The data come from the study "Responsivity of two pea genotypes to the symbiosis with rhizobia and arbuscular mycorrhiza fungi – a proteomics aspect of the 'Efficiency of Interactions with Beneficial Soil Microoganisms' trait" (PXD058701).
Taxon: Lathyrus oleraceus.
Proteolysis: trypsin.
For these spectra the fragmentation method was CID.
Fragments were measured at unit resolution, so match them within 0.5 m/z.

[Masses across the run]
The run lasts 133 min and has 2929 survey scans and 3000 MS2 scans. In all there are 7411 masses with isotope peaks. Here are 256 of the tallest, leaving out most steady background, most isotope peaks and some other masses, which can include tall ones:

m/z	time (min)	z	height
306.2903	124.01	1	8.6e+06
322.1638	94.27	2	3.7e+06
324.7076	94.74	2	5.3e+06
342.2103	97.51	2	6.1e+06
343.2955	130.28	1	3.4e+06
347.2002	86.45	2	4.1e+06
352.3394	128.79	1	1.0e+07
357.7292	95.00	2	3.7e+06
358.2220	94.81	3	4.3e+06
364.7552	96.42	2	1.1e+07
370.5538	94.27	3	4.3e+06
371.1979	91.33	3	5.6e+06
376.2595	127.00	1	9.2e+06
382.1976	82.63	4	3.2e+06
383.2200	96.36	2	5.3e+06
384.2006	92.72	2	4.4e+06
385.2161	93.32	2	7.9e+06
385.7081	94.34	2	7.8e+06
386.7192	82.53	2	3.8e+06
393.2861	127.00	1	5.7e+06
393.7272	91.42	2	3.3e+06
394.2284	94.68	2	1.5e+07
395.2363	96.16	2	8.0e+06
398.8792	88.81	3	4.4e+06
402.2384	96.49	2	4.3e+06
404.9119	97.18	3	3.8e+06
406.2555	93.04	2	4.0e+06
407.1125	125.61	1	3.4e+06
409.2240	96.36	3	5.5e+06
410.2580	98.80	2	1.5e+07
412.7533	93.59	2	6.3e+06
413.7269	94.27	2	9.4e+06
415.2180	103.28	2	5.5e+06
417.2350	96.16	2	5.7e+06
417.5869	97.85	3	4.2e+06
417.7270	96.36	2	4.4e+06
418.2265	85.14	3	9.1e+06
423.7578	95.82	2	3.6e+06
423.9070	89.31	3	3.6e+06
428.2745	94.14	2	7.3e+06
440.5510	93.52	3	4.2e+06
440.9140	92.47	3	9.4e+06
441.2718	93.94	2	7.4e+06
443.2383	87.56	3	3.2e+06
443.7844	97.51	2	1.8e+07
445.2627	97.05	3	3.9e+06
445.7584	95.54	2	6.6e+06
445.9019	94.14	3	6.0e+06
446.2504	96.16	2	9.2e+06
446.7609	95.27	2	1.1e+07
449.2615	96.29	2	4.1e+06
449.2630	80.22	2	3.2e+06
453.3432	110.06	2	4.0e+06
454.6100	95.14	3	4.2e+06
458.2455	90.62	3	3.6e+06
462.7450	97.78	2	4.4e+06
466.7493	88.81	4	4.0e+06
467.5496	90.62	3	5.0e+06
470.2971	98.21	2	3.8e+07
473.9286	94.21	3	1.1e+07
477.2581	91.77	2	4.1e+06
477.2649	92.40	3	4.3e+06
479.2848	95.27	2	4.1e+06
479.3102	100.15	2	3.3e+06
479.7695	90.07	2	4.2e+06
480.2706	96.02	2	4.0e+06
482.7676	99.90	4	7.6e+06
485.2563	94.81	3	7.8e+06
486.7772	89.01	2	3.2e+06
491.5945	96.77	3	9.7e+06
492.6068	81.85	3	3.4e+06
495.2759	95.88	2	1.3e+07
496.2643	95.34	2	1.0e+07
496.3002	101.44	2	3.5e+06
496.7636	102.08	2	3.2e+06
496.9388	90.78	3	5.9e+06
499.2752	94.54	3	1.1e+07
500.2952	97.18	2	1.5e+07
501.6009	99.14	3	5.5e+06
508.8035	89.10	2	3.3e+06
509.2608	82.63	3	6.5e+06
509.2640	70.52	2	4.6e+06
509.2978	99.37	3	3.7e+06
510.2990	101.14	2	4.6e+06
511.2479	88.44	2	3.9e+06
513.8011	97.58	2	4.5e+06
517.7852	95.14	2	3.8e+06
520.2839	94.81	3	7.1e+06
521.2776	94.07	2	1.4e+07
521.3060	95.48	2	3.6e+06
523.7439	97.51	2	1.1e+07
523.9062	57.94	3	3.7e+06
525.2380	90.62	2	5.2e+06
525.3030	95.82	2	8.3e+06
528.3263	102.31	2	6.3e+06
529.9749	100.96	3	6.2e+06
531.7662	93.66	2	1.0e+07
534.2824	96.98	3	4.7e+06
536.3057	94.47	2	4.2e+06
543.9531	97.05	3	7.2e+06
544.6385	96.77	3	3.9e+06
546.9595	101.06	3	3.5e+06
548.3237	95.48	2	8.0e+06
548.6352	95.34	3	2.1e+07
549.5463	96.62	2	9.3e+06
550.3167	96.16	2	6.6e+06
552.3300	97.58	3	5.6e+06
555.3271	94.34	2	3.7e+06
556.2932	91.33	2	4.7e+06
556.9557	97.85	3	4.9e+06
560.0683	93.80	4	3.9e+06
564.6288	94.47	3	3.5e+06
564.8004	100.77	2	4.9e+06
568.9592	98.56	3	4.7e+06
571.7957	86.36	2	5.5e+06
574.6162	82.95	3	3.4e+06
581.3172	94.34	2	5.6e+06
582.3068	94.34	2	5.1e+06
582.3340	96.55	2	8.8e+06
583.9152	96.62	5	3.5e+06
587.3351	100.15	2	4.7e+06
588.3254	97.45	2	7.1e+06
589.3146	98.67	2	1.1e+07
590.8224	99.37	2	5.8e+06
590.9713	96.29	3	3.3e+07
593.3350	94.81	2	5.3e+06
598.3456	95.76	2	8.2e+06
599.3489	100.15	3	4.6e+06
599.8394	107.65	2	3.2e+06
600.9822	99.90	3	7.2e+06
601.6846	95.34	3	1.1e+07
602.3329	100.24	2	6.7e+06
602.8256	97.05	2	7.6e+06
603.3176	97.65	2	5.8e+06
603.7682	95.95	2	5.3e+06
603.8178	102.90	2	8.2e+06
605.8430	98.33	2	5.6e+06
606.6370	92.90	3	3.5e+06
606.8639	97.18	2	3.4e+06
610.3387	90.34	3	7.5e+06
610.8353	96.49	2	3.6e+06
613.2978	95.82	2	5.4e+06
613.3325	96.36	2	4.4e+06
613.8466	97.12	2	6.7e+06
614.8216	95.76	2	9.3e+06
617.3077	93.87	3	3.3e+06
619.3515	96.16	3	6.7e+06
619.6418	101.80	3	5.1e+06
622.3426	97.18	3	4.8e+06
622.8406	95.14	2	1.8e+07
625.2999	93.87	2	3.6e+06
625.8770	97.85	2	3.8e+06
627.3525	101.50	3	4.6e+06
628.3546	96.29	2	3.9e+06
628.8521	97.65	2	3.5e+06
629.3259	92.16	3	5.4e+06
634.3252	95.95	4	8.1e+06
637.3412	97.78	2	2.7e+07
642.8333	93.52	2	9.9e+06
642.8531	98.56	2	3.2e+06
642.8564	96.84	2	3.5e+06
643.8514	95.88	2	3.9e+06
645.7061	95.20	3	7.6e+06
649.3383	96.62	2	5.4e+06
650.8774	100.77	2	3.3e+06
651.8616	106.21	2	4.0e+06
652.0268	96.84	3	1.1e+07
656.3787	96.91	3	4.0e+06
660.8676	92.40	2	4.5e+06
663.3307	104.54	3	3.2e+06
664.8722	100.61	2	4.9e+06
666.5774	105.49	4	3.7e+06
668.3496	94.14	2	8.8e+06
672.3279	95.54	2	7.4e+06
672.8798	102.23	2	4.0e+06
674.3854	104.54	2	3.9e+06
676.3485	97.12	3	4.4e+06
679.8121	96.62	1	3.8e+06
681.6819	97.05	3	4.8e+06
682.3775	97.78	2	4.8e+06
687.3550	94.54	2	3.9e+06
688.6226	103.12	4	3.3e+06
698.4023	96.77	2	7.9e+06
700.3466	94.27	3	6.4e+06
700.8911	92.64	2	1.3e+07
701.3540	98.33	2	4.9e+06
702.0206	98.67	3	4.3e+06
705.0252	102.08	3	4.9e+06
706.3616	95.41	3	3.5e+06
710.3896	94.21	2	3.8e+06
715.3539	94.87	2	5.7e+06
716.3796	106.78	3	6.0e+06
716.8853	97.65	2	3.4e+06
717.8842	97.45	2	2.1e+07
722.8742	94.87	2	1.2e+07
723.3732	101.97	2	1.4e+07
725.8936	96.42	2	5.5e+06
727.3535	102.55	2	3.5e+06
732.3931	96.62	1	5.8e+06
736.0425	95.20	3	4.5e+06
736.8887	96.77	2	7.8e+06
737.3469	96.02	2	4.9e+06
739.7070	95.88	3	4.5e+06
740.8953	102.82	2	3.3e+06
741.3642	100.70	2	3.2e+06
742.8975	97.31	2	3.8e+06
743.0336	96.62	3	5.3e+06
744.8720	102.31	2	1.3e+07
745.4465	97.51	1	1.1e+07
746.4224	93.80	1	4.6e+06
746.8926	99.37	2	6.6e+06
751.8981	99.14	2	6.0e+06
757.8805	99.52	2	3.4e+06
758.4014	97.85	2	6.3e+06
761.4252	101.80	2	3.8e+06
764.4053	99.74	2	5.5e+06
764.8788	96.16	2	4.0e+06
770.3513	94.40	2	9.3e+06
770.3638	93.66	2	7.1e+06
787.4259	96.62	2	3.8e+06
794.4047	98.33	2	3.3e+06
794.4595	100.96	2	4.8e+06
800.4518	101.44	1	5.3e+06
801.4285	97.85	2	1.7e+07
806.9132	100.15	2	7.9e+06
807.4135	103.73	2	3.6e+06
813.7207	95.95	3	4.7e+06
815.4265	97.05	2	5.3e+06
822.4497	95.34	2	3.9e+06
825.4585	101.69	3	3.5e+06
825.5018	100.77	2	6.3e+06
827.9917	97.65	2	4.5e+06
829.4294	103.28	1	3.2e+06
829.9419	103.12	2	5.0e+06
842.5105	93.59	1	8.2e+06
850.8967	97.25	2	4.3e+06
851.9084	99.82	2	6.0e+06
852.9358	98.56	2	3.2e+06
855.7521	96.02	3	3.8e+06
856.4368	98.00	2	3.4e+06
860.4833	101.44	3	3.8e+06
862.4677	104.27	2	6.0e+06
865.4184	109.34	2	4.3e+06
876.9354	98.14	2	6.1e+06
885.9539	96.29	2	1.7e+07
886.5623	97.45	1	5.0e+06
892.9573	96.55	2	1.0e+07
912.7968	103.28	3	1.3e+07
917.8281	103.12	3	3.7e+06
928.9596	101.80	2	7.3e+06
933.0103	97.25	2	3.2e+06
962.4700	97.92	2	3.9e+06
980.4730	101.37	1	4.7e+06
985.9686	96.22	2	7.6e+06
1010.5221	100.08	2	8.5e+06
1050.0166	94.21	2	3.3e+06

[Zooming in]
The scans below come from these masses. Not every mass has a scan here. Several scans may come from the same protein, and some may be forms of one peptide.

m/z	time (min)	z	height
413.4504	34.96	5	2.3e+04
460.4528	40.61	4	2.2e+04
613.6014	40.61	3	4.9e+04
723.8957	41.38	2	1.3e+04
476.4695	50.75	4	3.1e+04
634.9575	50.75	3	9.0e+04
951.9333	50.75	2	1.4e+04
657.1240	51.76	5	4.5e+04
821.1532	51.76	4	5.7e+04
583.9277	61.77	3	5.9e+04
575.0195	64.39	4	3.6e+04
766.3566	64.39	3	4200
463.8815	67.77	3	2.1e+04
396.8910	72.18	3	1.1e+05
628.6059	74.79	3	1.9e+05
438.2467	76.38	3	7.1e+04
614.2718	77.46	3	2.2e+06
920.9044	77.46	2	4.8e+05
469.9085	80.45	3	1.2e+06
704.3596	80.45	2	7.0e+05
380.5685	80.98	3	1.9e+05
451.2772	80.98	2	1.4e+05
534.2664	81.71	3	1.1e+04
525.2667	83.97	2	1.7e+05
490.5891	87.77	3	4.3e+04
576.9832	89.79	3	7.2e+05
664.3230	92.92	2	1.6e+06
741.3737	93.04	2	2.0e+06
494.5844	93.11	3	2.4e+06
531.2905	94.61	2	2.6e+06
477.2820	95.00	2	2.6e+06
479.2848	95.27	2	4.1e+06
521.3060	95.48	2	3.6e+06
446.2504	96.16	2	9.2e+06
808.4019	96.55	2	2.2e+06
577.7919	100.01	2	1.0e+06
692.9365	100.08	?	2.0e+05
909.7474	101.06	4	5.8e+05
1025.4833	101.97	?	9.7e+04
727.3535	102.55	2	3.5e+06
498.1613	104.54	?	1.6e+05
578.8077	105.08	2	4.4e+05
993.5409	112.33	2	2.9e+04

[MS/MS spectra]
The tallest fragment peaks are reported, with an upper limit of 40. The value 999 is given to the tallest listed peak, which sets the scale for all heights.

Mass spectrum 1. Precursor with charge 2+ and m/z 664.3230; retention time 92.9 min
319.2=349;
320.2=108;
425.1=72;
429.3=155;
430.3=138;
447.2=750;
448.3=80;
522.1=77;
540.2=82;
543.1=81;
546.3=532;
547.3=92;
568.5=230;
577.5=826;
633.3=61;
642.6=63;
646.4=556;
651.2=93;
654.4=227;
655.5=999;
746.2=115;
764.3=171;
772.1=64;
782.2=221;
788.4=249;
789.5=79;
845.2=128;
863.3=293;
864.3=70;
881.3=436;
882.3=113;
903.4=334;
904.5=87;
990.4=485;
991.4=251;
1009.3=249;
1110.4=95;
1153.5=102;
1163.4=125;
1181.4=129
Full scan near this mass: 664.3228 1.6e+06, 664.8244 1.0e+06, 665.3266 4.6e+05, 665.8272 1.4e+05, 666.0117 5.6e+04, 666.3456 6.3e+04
Interpretation: SSYSDELVQTAK
Estimated confidence: 99%
Assignments:
319.2,y3
425.1,b4
447.2,y4
448.3,y4 isotope
522.1,b5-H2O
540.2,b5
546.3,y5
547.3,y5 isotope
577.5,y10²⁺
651.2,b6-H2O
655.5,p-H2O²⁺
764.3,b7-H2O
782.2,b7
788.4,y7
789.5,y7 isotope
863.3,b8-H2O
881.3,b8
882.3,b8 isotope
903.4,y8
904.5,y8 isotope
990.4,y9
1009.3,b9
1110.4,b10
1153.5,y10
1181.4,b11

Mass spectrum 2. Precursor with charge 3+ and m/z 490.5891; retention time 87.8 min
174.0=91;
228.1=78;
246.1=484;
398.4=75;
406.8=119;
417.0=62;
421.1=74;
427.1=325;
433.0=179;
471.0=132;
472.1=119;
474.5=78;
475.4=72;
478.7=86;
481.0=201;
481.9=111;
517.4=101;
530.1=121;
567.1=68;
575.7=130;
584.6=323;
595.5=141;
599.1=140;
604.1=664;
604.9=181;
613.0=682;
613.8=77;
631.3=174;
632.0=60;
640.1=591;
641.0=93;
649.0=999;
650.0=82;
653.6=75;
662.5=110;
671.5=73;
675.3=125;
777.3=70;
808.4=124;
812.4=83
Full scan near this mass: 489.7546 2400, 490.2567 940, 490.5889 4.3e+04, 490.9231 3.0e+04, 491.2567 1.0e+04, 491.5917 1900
Interpretation: [Acetyl]-MENIKHSNVEVK
Estimated confidence: 90%
Assignments:
174.0,b1
228.1,y2-H2O
246.1,y2
406.8,y7²⁺
417.0,b3
433.0,y11³⁺ or b7-H2O²⁺
471.0,y8²⁺
530.1,b4
584.6,y10²⁺
613.0,b10²⁺
649.0,y11²⁺
662.5,b11²⁺
675.3,y6
777.3,b6-H2O
812.4,y7

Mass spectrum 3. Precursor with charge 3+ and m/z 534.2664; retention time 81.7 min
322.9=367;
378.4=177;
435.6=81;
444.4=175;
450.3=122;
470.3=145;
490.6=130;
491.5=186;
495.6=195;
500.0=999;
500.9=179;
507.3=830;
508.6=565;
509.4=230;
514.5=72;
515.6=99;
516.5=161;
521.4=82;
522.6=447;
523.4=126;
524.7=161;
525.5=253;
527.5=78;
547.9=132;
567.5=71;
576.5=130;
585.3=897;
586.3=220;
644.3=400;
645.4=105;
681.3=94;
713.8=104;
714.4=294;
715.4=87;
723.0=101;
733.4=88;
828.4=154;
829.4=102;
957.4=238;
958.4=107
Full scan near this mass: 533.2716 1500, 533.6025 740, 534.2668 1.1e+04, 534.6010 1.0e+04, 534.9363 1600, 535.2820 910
Interpretation: RTVLDENEHGFQR
Estimated confidence: 99%
Assignments:
322.9,y5²⁺
444.4,y7²⁺
450.3,y3
470.3,b4 or b8-H2O²⁺
507.3,y4
508.6,y8²⁺
547.9,b9²⁺
576.5,b10²⁺
585.3,b5
586.3,b5 isotope
644.3,y5
645.4,y5 isotope
713.8,b12²⁺ or y12-H2O²⁺
714.4,b6
715.4,b6 isotope
723.0,y12²⁺
828.4,b7
829.4,b7 isotope
957.4,b8
958.4,b8 isotope

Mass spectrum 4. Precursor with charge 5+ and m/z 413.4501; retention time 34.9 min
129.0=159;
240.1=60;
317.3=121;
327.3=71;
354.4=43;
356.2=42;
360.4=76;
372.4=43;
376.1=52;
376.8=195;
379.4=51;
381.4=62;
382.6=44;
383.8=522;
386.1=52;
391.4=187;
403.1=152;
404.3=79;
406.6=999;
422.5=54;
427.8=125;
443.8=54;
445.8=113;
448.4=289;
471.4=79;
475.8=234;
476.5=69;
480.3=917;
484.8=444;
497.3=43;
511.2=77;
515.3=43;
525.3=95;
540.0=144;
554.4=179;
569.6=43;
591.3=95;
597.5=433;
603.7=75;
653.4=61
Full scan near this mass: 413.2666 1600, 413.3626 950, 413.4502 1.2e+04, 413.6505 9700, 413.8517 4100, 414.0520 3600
Interpretation: unidentified

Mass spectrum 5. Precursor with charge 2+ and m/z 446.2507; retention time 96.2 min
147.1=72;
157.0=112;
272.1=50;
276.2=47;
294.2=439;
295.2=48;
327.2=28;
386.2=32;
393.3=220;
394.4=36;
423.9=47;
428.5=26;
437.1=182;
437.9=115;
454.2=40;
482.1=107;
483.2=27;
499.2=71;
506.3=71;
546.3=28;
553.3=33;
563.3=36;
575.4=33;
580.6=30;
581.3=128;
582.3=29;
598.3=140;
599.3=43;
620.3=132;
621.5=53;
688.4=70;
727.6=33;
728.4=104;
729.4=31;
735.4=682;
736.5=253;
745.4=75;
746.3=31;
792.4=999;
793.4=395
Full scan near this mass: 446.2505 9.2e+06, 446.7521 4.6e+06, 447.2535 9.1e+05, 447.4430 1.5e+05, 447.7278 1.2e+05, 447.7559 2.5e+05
Interpretation: VGDNLVFK
Estimated confidence: 99%
Assignments:
147.1,y1
157.0,b2
272.1,b3
276.2,y2-H2O
294.2,y2
386.2,b4
393.3,y3
394.4,y3 isotope
437.1,p-H2O²⁺
482.1,b5-NH3
483.2,b5-NH3 isotope
499.2,b5
506.3,y4
581.3,b6-NH3
582.3,b6-NH3 isotope
598.3,b6
599.3,b6 isotope
620.3,y5
621.5,y5 isotope
728.4,b7-NH3
729.4,b7-NH3 isotope
735.4,y6
736.5,y6 isotope
745.4,b7
746.3,b7 isotope
792.4,y7
793.4,y7 isotope

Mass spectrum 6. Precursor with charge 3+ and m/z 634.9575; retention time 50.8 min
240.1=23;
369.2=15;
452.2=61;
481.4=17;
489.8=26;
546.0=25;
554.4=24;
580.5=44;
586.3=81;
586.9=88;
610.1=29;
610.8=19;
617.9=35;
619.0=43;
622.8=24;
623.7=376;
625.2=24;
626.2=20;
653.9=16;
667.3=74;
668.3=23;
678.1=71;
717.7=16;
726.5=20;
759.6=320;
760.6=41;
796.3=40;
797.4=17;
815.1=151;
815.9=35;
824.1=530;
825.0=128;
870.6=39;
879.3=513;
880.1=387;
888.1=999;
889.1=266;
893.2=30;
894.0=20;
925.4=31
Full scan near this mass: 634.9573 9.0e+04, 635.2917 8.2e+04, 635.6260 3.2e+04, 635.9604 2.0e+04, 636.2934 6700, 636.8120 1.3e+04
Interpretation: KQEYGRSEEESQGYGR
Estimated confidence: 99%
Assignments:
240.1,b2-NH3
452.2,y4
489.8,b8²⁺
554.4,b9²⁺
586.3,y15-H2O³⁺
619.0,b10²⁺
667.3,y6
668.3,y6 isotope
678.1,y12²⁺
759.6,y13²⁺
796.3,y7
797.4,y7 isotope
815.1,y14-H2O²⁺
824.1,y14²⁺
888.1,y15²⁺
925.4,y8

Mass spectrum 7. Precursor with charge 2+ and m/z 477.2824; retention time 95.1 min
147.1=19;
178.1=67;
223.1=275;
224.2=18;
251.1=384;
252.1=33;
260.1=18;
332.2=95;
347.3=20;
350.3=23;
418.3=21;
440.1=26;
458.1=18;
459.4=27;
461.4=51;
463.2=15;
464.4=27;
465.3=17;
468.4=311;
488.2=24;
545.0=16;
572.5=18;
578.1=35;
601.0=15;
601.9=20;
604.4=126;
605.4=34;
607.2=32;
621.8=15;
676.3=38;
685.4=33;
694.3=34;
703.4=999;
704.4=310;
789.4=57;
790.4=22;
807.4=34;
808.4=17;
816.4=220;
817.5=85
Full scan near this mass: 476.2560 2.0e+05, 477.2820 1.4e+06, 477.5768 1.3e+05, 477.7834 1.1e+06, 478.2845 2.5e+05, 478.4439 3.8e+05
Interpretation: HIVWASIK
Estimated confidence: 99%
Assignments:
147.1,y1
223.1,a2
251.1,b2
260.1,y2
332.2,b3-H2O
350.3,b3
418.3,y4
468.4,p-H2O²⁺
604.4,y5
605.4,y5 isotope
607.2,b5
676.3,b6-H2O
685.4,y6-H2O
694.3,b6
703.4,y6
704.4,y6 isotope
789.4,b7-H2O
807.4,b7
808.4,b7 isotope
816.4,y7
817.5,y7 isotope

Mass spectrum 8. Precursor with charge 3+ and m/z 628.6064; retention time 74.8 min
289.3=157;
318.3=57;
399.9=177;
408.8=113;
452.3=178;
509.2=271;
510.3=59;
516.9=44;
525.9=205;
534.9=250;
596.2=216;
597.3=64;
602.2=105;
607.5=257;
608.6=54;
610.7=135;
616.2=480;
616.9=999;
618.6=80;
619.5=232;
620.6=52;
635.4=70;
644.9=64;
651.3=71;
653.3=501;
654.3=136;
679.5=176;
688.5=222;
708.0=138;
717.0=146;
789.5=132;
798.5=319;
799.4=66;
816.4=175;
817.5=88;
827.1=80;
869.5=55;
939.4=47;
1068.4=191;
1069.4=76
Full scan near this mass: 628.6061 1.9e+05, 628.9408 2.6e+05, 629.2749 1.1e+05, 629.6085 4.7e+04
Interpretation: KTEYESGGSEYGSGYGGR
Estimated confidence: 99%
Assignments:
289.3,y3
408.8,y8²⁺
452.3,y4
509.2,y5
510.3,y5 isotope
516.9,y10²⁺
525.9,b10-H2O²⁺
534.9,b10²⁺
596.2,y6
597.3,y6 isotope
616.2,b11²⁺
635.4,y7-H2O
644.9,b12²⁺
651.3,b5
653.3,y7
654.3,y7 isotope
679.5,b13-H2O²⁺
688.5,b13²⁺
708.0,b14-H2O²⁺
717.0,b14²⁺
789.5,b15-H2O²⁺
798.5,b15²⁺
816.4,y8
817.5,y8 isotope
827.1,b16²⁺
869.5,y17-H2O²⁺
939.4,b9
1068.4,b10
1069.4,b10 isotope

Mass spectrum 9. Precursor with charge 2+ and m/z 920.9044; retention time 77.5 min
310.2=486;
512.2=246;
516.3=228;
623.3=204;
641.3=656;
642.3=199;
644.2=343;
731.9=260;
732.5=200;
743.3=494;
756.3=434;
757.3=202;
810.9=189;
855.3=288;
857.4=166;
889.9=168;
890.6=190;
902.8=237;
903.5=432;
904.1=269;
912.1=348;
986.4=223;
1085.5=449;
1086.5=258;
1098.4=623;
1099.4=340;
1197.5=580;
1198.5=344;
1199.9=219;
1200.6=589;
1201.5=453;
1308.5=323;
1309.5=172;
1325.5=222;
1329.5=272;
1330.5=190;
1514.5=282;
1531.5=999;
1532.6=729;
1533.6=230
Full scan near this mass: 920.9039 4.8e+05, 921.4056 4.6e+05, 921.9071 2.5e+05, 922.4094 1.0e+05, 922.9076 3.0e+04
Interpretation: YGGTHQVNEVDESDYK
Estimated confidence: 99%
Assignments:
310.2,y2
512.2,y4
516.3,b5
623.3,y5-H2O
641.3,y5
642.3,y5 isotope
644.2,b6
731.9,y12²⁺
743.3,b7
756.3,y6
757.3,y6 isotope
810.9,y14²⁺
855.3,y7
857.4,b8
912.1,p-H2O²⁺
986.4,b9
1085.5,b10
1086.5,b10 isotope
1098.4,y9
1099.4,y9 isotope
1197.5,y10
1198.5,y10 isotope
1200.6,b11
1201.5,b11 isotope
1308.5,y11-NH3
1309.5,y11-NH3 isotope
1325.5,y11
1329.5,b12
1330.5,b12 isotope
1514.5,b14-NH3
1531.5,b14
1532.6,b14 isotope

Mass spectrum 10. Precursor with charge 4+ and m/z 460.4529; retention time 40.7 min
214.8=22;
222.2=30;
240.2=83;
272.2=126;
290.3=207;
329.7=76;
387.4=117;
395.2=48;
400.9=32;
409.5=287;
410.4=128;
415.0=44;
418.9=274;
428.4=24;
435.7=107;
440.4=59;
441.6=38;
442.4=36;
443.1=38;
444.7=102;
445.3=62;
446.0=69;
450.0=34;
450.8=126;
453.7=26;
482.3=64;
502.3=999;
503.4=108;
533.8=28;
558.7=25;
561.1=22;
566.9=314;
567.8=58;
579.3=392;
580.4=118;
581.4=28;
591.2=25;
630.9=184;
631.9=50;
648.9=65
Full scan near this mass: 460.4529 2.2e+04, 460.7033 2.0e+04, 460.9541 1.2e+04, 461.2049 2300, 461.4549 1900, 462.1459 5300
Interpretation: RRDDDDDDEKPSYGR
Estimated confidence: 99%
Assignments:
272.2,b4²⁺
290.3,y5²⁺
387.4,b6²⁺
395.2,y3
418.9,y7²⁺
428.4,b3
435.7,b7-H2O²⁺
444.7,b7²⁺
482.3,y4
502.3,b8²⁺
533.8,y9²⁺
566.9,b9²⁺
579.3,y5
580.4,y5 isotope
591.2,y10²⁺
630.9,b10²⁺
648.9,y11²⁺

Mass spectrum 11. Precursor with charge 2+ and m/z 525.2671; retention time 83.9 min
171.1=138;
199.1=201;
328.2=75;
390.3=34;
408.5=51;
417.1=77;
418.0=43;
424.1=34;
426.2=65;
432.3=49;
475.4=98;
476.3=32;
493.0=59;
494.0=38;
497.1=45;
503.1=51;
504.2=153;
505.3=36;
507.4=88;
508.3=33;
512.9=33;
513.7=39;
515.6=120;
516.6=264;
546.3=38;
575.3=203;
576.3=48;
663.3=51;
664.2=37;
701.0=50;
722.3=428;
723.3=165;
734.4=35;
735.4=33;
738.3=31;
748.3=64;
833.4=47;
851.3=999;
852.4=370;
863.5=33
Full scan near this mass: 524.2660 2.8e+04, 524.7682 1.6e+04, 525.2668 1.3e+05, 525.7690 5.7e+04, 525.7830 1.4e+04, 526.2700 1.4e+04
Interpretation: VVEFANDGAK
Estimated confidence: 99%
Assignments:
171.1,a2
199.1,b2
328.2,b3
390.3,y4
426.2,y8²⁺
475.4,b4
476.3,b4 isotope
504.2,y5
505.3,y5 isotope
516.6,p-H2O²⁺
546.3,b5
575.3,y6
576.3,y6 isotope
722.3,y7
723.3,y7 isotope
833.4,y8-H2O
851.3,y8
852.4,y8 isotope

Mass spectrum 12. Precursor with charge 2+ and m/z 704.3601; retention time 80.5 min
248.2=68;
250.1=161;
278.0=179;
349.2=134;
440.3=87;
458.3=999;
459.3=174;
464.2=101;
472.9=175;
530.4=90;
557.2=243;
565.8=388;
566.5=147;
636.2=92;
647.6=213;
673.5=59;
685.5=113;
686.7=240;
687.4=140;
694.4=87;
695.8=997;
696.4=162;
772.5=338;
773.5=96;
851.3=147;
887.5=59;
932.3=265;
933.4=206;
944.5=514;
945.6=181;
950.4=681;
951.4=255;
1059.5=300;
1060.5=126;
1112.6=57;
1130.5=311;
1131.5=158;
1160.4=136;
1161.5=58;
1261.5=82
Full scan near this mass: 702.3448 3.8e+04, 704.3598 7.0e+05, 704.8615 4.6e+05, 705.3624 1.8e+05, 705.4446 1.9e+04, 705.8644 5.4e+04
Interpretation: NYADGDSKVPLTK
Estimated confidence: 99%
Assignments:
248.2,y2
250.1,a2
278.0,b2
349.2,b3
440.3,y4-H2O
458.3,y4
459.3,y4 isotope
464.2,b4
472.9,y9²⁺
530.4,y10²⁺
557.2,y5
565.8,y11²⁺
636.2,b6
647.6,y12²⁺
685.5,y6
695.8,p-H2O²⁺
772.5,y7
773.5,y7 isotope
851.3,b8
887.5,y8
932.3,b9-H2O
944.5,y9
945.6,y9 isotope
950.4,b9
951.4,b9 isotope
1059.5,y10
1060.5,y10 isotope
1112.6,y11-H2O
1130.5,y11
1131.5,y11 isotope
1160.4,b11
1161.5,b11 isotope
1261.5,b12

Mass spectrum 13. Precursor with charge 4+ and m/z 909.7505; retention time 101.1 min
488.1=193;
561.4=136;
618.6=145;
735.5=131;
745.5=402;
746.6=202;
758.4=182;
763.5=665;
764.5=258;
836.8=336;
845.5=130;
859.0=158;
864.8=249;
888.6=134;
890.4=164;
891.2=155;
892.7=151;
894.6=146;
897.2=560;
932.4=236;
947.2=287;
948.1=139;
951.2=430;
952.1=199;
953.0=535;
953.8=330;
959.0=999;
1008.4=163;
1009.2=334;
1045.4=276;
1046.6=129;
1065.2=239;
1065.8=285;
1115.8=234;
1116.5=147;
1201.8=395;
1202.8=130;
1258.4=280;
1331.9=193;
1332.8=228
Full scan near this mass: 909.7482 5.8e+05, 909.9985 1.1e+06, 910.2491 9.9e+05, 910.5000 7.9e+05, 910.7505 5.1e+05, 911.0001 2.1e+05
Interpretation: unassigned

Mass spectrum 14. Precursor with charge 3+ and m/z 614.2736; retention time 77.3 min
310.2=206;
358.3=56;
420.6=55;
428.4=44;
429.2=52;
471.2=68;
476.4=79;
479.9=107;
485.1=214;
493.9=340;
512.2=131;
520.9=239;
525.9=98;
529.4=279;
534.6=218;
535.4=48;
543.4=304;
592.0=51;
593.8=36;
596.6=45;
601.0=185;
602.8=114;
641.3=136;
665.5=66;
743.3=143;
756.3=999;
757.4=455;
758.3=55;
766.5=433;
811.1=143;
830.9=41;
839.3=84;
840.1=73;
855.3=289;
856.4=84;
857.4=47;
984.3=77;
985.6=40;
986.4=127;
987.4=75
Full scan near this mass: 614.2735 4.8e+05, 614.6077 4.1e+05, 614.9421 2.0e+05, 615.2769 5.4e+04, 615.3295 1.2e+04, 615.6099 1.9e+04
The same neutral mass as scan 9, at another charge and at about the same time. The peaks in common include that scan's b8, b9, y2, y4, y5, y6, y7 and y14²⁺.
Interpretation: YGGTHQVNEVDESDYK
Estimated confidence: 99%
Assignments:
310.2,y2
428.4,y7²⁺
429.2,b8²⁺
493.9,b9²⁺
512.2,y4
543.4,b10²⁺
601.0,b11²⁺
641.3,y5
665.5,b12²⁺
743.3,b7
756.3,y6
757.4,y6 isotope
766.5,b14²⁺
811.1,y14²⁺
855.3,y7
856.4,y7 isotope
857.4,b8
984.3,y8
986.4,b9
987.4,b9 isotope

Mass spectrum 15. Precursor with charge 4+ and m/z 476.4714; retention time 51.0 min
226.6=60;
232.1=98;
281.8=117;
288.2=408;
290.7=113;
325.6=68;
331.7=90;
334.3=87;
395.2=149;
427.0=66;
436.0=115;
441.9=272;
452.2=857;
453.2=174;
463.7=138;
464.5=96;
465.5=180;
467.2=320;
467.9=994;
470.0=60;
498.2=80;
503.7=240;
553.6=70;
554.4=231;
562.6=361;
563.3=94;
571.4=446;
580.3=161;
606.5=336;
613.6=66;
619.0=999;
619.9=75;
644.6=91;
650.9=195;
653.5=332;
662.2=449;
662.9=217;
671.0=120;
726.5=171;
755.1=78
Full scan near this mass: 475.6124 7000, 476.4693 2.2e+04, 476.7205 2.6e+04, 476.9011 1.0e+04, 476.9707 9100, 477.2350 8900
The same neutral mass as scan 6, at another charge and at about the same time. Shared peaks include scan 6's b9²⁺, b10²⁺ and y4.
Interpretation: KQEYGRSEEESQGYGR
Estimated confidence: 99%
Assignments:
226.6,y4²⁺
232.1,y2
290.7,y5²⁺
334.3,y6²⁺
395.2,y3
452.2,y4
453.2,y4 isotope
463.7,y8²⁺
503.7,b13³⁺
554.4,b9²⁺
571.4,y10²⁺
580.3,y5
606.5,b5
619.0,b10²⁺
653.5,b11-H2O²⁺
662.2,b11²⁺
726.5,b12²⁺
755.1,b13²⁺

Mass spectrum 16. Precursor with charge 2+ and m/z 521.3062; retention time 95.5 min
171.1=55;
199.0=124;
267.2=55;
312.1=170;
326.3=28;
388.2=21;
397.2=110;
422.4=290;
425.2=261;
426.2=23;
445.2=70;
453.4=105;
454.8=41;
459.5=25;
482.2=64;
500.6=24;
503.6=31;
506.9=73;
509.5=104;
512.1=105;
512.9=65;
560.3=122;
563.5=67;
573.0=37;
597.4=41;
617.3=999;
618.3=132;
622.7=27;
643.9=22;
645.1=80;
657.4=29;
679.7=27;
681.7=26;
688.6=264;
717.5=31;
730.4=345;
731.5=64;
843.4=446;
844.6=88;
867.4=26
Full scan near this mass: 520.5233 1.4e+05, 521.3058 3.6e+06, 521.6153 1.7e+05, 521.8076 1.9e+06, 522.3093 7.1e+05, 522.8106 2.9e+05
Interpretation: VVILGDGNVR
Estimated confidence: 99%
Assignments:
171.1,a2
199.0,b2
312.1,b3
388.2,y3
397.2,a4
422.4,y8²⁺
425.2,b4
426.2,b4 isotope
445.2,y4
482.2,b5
512.1,p-H2O²⁺
560.3,y5
597.4,b6
617.3,y6
618.3,y6 isotope
730.4,y7
731.5,y7 isotope
843.4,y8
844.6,y8 isotope
867.4,b9

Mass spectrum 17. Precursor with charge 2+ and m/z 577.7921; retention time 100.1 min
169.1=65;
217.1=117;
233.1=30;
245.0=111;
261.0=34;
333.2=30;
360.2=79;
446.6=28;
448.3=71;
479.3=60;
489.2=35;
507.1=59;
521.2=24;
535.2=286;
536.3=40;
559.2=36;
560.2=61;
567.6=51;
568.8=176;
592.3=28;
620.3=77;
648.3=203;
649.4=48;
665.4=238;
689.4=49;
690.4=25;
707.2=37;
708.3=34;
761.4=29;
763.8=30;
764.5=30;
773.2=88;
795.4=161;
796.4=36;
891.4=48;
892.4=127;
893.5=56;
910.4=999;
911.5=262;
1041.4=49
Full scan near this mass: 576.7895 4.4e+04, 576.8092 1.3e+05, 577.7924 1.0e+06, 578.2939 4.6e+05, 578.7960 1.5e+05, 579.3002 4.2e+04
Interpretation: LMDFISDSVK
Estimated confidence: 99%
Assignments:
217.1,a2
245.0,b2
333.2,y3
360.2,b3
448.3,y4
479.3,a4
489.2,b4-H2O
507.1,b4
521.2,y9²⁺
535.2,y5
536.3,y5 isotope
568.8,p-H2O²⁺
592.3,a5
620.3,b5
648.3,y6
649.4,y6 isotope
689.4,b6-H2O
690.4,b6-H2O isotope
707.2,b6
795.4,y7
796.4,y7 isotope
891.4,b8-H2O
892.4,y8-H2O
910.4,y8
911.5,y8 isotope
1041.4,y9

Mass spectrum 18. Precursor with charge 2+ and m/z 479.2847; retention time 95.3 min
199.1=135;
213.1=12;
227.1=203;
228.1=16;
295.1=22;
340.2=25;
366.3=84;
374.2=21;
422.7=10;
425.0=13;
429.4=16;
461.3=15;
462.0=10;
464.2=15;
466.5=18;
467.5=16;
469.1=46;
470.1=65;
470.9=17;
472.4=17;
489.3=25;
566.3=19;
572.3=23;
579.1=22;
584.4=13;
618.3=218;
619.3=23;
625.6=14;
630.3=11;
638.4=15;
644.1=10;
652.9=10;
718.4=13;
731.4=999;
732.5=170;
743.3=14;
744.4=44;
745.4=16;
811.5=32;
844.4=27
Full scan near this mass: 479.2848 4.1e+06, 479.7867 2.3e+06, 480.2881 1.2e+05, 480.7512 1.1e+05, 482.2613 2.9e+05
Interpretation: LLIEDQVK
Estimated confidence: 99%
Assignments:
199.1,a2
227.1,b2
340.2,b3
366.3,y6²⁺
374.2,y3
489.3,y4
618.3,y5
619.3,y5 isotope
731.4,y6
732.5,y6 isotope
811.5,b7
844.4,y7

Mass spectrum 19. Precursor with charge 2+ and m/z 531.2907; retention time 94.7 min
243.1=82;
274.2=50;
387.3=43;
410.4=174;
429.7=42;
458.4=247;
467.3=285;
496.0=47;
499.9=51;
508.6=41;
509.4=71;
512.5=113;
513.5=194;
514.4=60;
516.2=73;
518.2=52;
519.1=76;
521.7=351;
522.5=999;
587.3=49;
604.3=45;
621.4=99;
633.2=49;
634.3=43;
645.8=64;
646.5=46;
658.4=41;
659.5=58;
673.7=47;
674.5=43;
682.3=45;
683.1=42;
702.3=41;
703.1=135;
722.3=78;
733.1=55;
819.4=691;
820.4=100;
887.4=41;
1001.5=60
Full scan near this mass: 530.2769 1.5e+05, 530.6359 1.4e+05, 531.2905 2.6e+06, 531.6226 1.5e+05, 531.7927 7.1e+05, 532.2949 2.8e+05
Interpretation: AGNPTYALVR
Estimated confidence: 99%
Assignments:
243.1,b3
274.2,y2
387.3,y3
410.4,y7²⁺
458.4,y4
467.3,y8²⁺
522.5,p-H2O²⁺
587.3,b6-NH3
621.4,y5
658.4,b7-NH3
819.4,y7
820.4,y7 isotope
887.4,b9

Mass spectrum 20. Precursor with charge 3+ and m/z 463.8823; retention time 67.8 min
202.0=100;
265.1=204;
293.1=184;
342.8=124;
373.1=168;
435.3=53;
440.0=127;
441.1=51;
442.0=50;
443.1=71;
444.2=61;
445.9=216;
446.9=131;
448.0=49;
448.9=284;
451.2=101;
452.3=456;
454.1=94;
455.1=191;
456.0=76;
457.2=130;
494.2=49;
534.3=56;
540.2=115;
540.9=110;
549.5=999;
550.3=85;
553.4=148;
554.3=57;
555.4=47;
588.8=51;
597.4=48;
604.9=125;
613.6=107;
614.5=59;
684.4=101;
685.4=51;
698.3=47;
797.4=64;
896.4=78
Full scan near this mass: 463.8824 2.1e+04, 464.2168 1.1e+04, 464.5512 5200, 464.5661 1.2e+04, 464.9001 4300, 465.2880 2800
Interpretation: YESNPDSEAHLK
Estimated confidence: 90%
Assignments:
265.1,a2
293.1,b2
342.8,y6²⁺
440.0,y8-H2O²⁺
448.9,y8²⁺
451.2,y4-NH3
494.2,b4
540.2,y10-H2O²⁺
549.5,y10²⁺
597.4,y5
604.9,y11-H2O²⁺
684.4,y6
685.4,y6 isotope
896.4,y8

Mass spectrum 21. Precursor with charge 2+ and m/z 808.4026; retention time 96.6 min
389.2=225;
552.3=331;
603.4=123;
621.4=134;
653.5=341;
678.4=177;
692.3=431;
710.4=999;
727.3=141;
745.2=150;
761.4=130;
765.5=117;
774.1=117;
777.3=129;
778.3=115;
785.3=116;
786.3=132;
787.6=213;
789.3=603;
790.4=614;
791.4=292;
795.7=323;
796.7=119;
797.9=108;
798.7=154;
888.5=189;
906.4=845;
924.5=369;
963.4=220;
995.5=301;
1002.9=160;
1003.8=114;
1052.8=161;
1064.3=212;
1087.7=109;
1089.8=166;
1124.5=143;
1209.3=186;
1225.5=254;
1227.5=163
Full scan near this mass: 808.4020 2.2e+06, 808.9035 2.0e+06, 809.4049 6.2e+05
Interpretation: GAYVTEADVGTYTIR
Estimated confidence: 99%
Assignments:
389.2,y3
552.3,y4
603.4,b6-H2O
621.4,b6
653.5,y5
692.3,b7
710.4,y6
789.3,b8-H2O
888.5,b9-H2O
906.4,b9
924.5,y8
963.4,b10
995.5,y9
1064.3,b11
1124.5,y10
1225.5,y11
1227.5,b12

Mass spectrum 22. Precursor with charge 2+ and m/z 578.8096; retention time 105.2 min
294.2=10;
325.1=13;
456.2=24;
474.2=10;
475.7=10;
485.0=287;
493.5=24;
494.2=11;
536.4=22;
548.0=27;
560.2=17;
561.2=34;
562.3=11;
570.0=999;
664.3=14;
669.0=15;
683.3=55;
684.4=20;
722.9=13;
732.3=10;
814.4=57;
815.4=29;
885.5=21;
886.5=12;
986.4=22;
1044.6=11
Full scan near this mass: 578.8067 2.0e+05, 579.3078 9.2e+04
Interpretation: IGTAMFEIFK
Estimated confidence: 99%
Assignments:
456.2,b5-H2O
474.2,b5
485.0,y8-H2O²⁺
536.4,y4
570.0,p-H2O²⁺
683.3,y5
684.4,y5 isotope
814.4,y6
815.4,y6 isotope
885.5,y7
886.5,y7 isotope
986.4,y8

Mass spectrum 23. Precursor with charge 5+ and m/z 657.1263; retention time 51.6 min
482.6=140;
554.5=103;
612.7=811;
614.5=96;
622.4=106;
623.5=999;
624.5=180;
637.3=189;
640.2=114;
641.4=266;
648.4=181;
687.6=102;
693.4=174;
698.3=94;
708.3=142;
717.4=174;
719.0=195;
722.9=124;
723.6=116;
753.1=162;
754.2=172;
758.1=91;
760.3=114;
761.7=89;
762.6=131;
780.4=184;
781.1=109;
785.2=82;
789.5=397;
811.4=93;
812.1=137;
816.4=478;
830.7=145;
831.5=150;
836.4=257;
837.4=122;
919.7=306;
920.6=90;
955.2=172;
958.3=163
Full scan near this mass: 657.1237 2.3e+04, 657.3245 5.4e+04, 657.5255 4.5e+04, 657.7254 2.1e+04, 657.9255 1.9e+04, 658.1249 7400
Interpretation: KGPQPEAKPAEGSSGTVTDAKPSSSGHAETSSAK
Estimated confidence: 99%
Assignments:
622.4,y6
623.5,y13²⁺
637.3,b6
693.4,y7
708.3,b7
722.9,y15²⁺
780.4,y16²⁺
811.4,b17²⁺
816.4,y26³⁺
836.4,b8
837.4,b8 isotope
919.7,b19²⁺
955.2,b20²⁺

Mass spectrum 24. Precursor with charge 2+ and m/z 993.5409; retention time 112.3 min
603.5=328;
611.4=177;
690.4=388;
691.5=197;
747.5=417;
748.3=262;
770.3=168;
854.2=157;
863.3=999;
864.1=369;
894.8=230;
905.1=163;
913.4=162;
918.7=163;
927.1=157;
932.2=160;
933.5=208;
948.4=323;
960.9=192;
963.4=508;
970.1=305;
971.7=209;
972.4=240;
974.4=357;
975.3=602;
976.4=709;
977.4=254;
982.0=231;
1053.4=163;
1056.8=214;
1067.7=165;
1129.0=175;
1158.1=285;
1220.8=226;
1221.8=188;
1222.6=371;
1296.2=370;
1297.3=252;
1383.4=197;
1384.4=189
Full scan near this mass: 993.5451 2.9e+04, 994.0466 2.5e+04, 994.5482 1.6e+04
Interpretation: [Acetyl]-AGIEEVELLGSVGSPFVIK
Estimated confidence: 90%
Assignments:
603.5,y5
690.4,y6
691.5,y6 isotope
747.5,y7
748.3,y7 isotope
770.3,b7
933.5,y9
1053.4,b10

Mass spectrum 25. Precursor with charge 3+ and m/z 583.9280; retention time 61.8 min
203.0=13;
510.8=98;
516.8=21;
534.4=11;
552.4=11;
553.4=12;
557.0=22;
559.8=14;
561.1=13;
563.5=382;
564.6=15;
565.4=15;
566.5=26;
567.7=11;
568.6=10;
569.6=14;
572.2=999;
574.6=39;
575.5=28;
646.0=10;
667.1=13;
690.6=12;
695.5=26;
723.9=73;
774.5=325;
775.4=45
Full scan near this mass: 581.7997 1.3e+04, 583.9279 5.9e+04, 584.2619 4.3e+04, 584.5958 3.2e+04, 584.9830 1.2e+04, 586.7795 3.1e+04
Interpretation: TTTGGGYGGGYGDSDTRK
Estimated confidence: 90%
Assignments:
510.8,y16-H2O³⁺
516.8,y16³⁺
557.0,y11²⁺
563.5,b13-H2O²⁺
723.9,y15²⁺
774.5,y16²⁺

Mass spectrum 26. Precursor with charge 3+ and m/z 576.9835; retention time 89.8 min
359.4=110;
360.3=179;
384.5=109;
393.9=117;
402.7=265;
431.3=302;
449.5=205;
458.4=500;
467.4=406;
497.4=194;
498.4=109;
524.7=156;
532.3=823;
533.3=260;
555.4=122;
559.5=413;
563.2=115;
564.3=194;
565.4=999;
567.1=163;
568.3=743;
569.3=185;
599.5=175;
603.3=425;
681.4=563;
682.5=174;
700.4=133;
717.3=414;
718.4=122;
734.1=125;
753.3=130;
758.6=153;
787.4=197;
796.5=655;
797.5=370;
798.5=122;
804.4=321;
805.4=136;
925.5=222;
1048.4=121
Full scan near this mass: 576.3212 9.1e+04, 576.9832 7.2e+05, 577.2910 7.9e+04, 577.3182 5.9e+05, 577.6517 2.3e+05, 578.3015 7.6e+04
Interpretation: GRGILAIDESNATAGKR
Estimated confidence: 99%
Assignments:
359.4,y7²⁺
360.3,y3
402.7,y8²⁺
431.3,y4
449.5,y13³⁺
467.4,y9²⁺
497.4,b5
524.7,y10²⁺
532.3,y5
533.3,y5 isotope
568.3,b6
569.3,b6 isotope
599.5,b12²⁺
603.3,y6
681.4,b7
682.5,b7 isotope
700.4,y7-NH3
717.3,y7
718.4,y7 isotope
758.6,y15²⁺
787.4,y8-NH3
796.5,b8
797.5,b8 isotope
804.4,y8
805.4,y8 isotope
925.5,b9
1048.4,y10

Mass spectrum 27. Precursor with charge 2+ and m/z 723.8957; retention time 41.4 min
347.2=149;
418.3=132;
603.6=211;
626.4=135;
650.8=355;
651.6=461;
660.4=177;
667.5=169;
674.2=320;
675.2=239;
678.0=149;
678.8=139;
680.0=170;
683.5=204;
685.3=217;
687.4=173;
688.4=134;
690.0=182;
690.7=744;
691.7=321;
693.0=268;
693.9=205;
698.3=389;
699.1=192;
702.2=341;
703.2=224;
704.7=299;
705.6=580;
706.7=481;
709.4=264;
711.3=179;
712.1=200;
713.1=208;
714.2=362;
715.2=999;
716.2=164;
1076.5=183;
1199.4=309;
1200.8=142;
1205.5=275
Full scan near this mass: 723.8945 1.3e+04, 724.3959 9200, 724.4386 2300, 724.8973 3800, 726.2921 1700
Interpretation: LKEANEESKAVTK
Estimated confidence: 99%
Assignments:
347.2,y3
418.3,y4
650.8,b12²⁺
667.5,y12²⁺ or b6-H2O
685.3,b6
715.2,p-H2O²⁺
1076.5,y10
1199.4,b11
1205.5,y11

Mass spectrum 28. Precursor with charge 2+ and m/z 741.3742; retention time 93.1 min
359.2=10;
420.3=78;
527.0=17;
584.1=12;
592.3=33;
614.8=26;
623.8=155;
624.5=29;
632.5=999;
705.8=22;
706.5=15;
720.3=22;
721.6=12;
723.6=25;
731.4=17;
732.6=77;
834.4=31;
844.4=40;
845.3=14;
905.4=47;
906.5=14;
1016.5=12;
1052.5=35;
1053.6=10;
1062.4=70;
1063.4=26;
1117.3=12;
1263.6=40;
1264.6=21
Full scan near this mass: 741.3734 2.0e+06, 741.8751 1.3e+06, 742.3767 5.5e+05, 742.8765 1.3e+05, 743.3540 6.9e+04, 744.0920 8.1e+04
Interpretation: AFPNFANKGDTATK
Estimated confidence: 99%
Assignments:
420.3,y4
592.3,y6
623.8,y12-H2O²⁺ or y12-NH3²⁺
632.5,y12²⁺
705.8,y13²⁺
720.3,y7
834.4,y8
905.4,y9
906.5,y9 isotope
1052.5,y10
1053.6,y10 isotope
1062.4,b10
1063.4,b10 isotope
1263.6,y12
1264.6,y12 isotope

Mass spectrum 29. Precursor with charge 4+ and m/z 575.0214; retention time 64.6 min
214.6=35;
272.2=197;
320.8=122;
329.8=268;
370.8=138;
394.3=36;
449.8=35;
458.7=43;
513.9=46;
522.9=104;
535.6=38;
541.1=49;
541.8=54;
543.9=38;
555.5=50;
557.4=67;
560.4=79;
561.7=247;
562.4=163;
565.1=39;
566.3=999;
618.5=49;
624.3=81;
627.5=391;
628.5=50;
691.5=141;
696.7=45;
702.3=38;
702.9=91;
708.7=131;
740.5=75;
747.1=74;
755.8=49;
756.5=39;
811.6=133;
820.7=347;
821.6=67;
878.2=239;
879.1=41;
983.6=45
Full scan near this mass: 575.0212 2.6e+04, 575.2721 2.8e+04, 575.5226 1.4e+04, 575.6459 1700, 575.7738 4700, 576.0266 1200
Interpretation: RRDDDEEKPSYGYERPER
Estimated confidence: 99%
Assignments:
214.6,b3²⁺
272.2,b4²⁺
320.8,b5-H2O²⁺
329.8,b5²⁺
394.3,b6²⁺
522.9,b8²⁺
557.4,y4
562.4,b9-H2O²⁺
624.3,y15³⁺
627.5,y10²⁺
691.5,y11²⁺
696.7,b11²⁺
755.8,y12²⁺
811.6,y13-H2O²⁺
820.7,y13²⁺
878.2,y14²⁺

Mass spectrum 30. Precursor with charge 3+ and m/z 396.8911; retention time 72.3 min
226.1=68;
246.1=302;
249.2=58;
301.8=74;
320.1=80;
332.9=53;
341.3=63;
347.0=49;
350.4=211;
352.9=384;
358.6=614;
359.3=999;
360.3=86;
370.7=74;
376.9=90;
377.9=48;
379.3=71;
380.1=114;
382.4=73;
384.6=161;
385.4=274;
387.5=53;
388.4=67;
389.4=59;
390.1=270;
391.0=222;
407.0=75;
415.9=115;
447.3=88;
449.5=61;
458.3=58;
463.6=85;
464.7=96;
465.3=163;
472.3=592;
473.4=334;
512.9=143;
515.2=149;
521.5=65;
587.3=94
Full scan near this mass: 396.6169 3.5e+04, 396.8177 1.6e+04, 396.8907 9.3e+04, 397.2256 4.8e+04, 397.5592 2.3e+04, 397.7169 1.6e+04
Interpretation: DKKETDLIAR
Estimated confidence: 99%
Assignments:
226.1,b2-H2O
246.1,y2
301.8,b5²⁺
359.3,y3
360.3,y3 isotope
415.9,b7²⁺
472.3,y4
587.3,y5

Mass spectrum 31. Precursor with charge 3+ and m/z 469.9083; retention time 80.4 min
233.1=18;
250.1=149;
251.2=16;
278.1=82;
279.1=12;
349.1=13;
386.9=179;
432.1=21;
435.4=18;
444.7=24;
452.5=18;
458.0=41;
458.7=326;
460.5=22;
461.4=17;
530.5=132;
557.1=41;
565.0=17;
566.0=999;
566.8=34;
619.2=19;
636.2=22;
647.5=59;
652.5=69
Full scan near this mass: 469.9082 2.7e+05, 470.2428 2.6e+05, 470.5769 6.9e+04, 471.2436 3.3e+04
The same neutral mass as scan 12, in a different charge state and at about the same time. Shared peaks include scan 12's b2, b6, y10²⁺, y11²⁺ and y12²⁺.
Interpretation: NYADGDSKVPLTK
Estimated confidence: 99%
Assignments:
250.1,a2
278.1,b2
386.9,y7²⁺
432.1,y12³⁺
530.5,y10²⁺
566.0,y11²⁺
636.2,b6
647.5,y12²⁺

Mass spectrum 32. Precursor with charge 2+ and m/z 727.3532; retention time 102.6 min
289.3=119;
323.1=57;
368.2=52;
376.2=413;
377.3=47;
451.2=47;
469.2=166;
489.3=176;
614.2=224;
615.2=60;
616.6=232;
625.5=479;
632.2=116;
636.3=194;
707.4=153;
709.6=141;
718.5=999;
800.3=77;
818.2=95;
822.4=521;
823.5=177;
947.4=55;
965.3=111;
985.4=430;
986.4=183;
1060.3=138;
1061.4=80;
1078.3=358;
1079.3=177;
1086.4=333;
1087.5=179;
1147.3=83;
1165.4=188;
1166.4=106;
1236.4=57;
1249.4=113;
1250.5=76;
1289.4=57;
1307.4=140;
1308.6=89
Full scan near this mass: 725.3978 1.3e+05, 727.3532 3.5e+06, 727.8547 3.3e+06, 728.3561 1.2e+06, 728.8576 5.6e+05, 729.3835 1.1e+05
Interpretation: GFYTYDAFLSAAK
Estimated confidence: 99%
Assignments:
289.3,y3
368.2,b3
376.2,y4
377.3,y4 isotope
451.2,b4-H2O
469.2,b4
489.3,y5
614.2,b5-H2O
625.5,y11²⁺
632.2,b5
636.3,y6
707.4,y7
718.5,p-H2O²⁺
800.3,b7-H2O
818.2,b7
822.4,y8
823.5,y8 isotope
947.4,b8-H2O
965.3,b8
985.4,y9
986.4,y9 isotope
1060.3,b9-H2O
1061.4,b9-H2O isotope
1078.3,b9
1079.3,b9 isotope
1086.4,y10
1087.5,y10 isotope
1165.4,b10
1166.4,b10 isotope
1236.4,b11
1249.4,y11
1250.5,y11 isotope
1289.4,b12-H2O
1307.4,b12
1308.6,b12 isotope

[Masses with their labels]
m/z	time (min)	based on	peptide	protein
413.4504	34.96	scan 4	unlabelled	-
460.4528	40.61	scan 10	RRDDDDDDEKPSYGR	Uncharacterized protein (A0A9D5BFW8)
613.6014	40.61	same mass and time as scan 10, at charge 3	RRDDDDDDEKPSYGR	Uncharacterized protein (A0A9D5BFW8)
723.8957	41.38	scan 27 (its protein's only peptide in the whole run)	LKEANEESKAVTK	t-SNARE coiled-coil homology domain-containing protein (A0A9D4X5R2) (rests on one peptide)
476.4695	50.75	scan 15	KQEYGRSEEESQGYGR	Uncharacterized protein (A0A9D5BFW8)
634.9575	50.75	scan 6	KQEYGRSEEESQGYGR	Uncharacterized protein (A0A9D5BFW8)
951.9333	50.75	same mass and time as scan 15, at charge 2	KQEYGRSEEESQGYGR	Uncharacterized protein (A0A9D5BFW8)
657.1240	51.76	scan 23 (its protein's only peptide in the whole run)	KGPQPEAKPAEGSSGTVTDAKPSSSGHAETSSAK	F1F0-ATPase inhibitor protein (A0A9D4ZWU1) (rests on one peptide)
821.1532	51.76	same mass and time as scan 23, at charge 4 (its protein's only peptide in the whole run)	KGPQPEAKPAEGSSGTVTDAKPSSSGHAETSSAK	F1F0-ATPase inhibitor protein (A0A9D4ZWU1) (rests on one peptide)
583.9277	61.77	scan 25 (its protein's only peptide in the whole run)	TTTGGGYGGGYGDSDTRK	Uncharacterized protein (A0A9D4WGB6) (rests on one peptide)
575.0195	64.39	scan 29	RRDDDEEKPSYGYERPER	Uncharacterized protein (A0A9D5BFW8)
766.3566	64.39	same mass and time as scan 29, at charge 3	RRDDDEEKPSYGYERPER	Uncharacterized protein (A0A9D5BFW8)
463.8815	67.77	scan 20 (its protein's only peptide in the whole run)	YESNPDSEAHLK	3-hydroxyisobutyryl-CoA hydrolase (A0A9D4VHU9) (rests on one peptide)
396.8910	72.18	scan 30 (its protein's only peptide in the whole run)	DKKETDLIAR	Chorismate synthase (A0A9D5A8Z2) (rests on one peptide)
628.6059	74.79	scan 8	KTEYESGGSEYGSGYGGR	Uncharacterized protein (A0A9D5BFW8)
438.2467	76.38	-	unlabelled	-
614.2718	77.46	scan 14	YGGTHQVNEVDESDYK	Phytocyanin domain-containing protein (A0A9D4XRA4)
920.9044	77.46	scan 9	YGGTHQVNEVDESDYK	Phytocyanin domain-containing protein (A0A9D4XRA4)
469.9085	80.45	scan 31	NYADGDSKVPLTK	Phytocyanin domain-containing protein (A0A9D4XRA4)
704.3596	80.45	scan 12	NYADGDSKVPLTK	Phytocyanin domain-containing protein (A0A9D4XRA4)
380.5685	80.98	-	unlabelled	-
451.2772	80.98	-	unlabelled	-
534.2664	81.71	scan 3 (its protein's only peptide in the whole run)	RTVLDENEHGFQR	Uncharacterized protein (A0A9D5AKI6) (rests on one peptide)
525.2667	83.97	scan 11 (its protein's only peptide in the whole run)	VVEFANDGAK	Peroxidase (A0A9D5B625) (rests on one peptide)
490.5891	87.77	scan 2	[Acetyl]-MENIKHSNVEVK	AB hydrolase-1 domain-containing protein (A0A9D4X193)
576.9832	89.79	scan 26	GRGILAIDESNATAGKR	Fructose-bisphosphate aldolase (A0A9D4WGV9)
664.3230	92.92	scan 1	SSYSDELVQTAK	Fructose-bisphosphate aldolase (A0A9D4WGV9)
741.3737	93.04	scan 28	AFPNFANKGDTATK	chitinase (A0A9D5AE28)
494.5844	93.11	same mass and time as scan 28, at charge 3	AFPNFANKGDTATK	chitinase (A0A9D5AE28)
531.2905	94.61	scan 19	AGNPTYALVR	IFR
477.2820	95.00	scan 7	HIVWASIK	IFR
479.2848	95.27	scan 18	LLIEDQVK	IFR
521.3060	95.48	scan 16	VVILGDGNVR	IFR
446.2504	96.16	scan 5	VGDNLVFK	Phytocyanin domain-containing protein (A0A9D4XRA4)
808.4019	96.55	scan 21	GAYVTEADVGTYTIR	IFR
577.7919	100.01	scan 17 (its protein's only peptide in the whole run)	LMDFISDSVK	arginase (A0A9D4WE54) (rests on one peptide)
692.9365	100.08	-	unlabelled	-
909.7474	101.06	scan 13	unlabelled	-
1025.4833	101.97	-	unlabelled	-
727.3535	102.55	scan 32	GFYTYDAFLSAAK	chitinase (A0A9D5AE28)
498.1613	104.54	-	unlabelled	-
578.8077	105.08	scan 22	IGTAMFEIFK	Succinate--CoA ligase [ADP-forming] subunit alpha, mitochondrial (A0A9D5BK66)
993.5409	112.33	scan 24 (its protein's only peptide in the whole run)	[Acetyl]-AGIEEVELLGSVGSPFVIK	glutathione transferase (A0A9D4Y3Q4) (rests on one peptide)

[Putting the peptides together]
- Scans 1 and 26: 2 peptides of Fructose-bisphosphate aldolase (KIW84_065976, A0A9D4WGV9). These scans cover residues 41-52 and 58-74 of its 390 residues.
- Scans 5, 9, 12, 14 and 31: 3 peptides of Phytocyanin domain-containing protein (KIW84_046331, A0A9D4XRA4). These scans cover residues 49-72 and 82-94 of its 193 residues.
- Scans 6, 8, 10, 15 and 29: 4 peptides of Uncharacterized protein (KIW84_011824, A0A9D5BFW8). These scans cover residues 201-234 and 277-309 of its 346 residues.
- Scans 7, 16, 18, 19 and 21: 5 peptides of Isoflavone reductase (IFR, P52576). These scans cover residues 19-36, 98-105 and 187-211 of its 318 residues.
- Scans 28 and 32: 2 peptides of chitinase (KIW84_050016, A0A9D5AE28). These scans cover residues 94-120 of its 325 residues.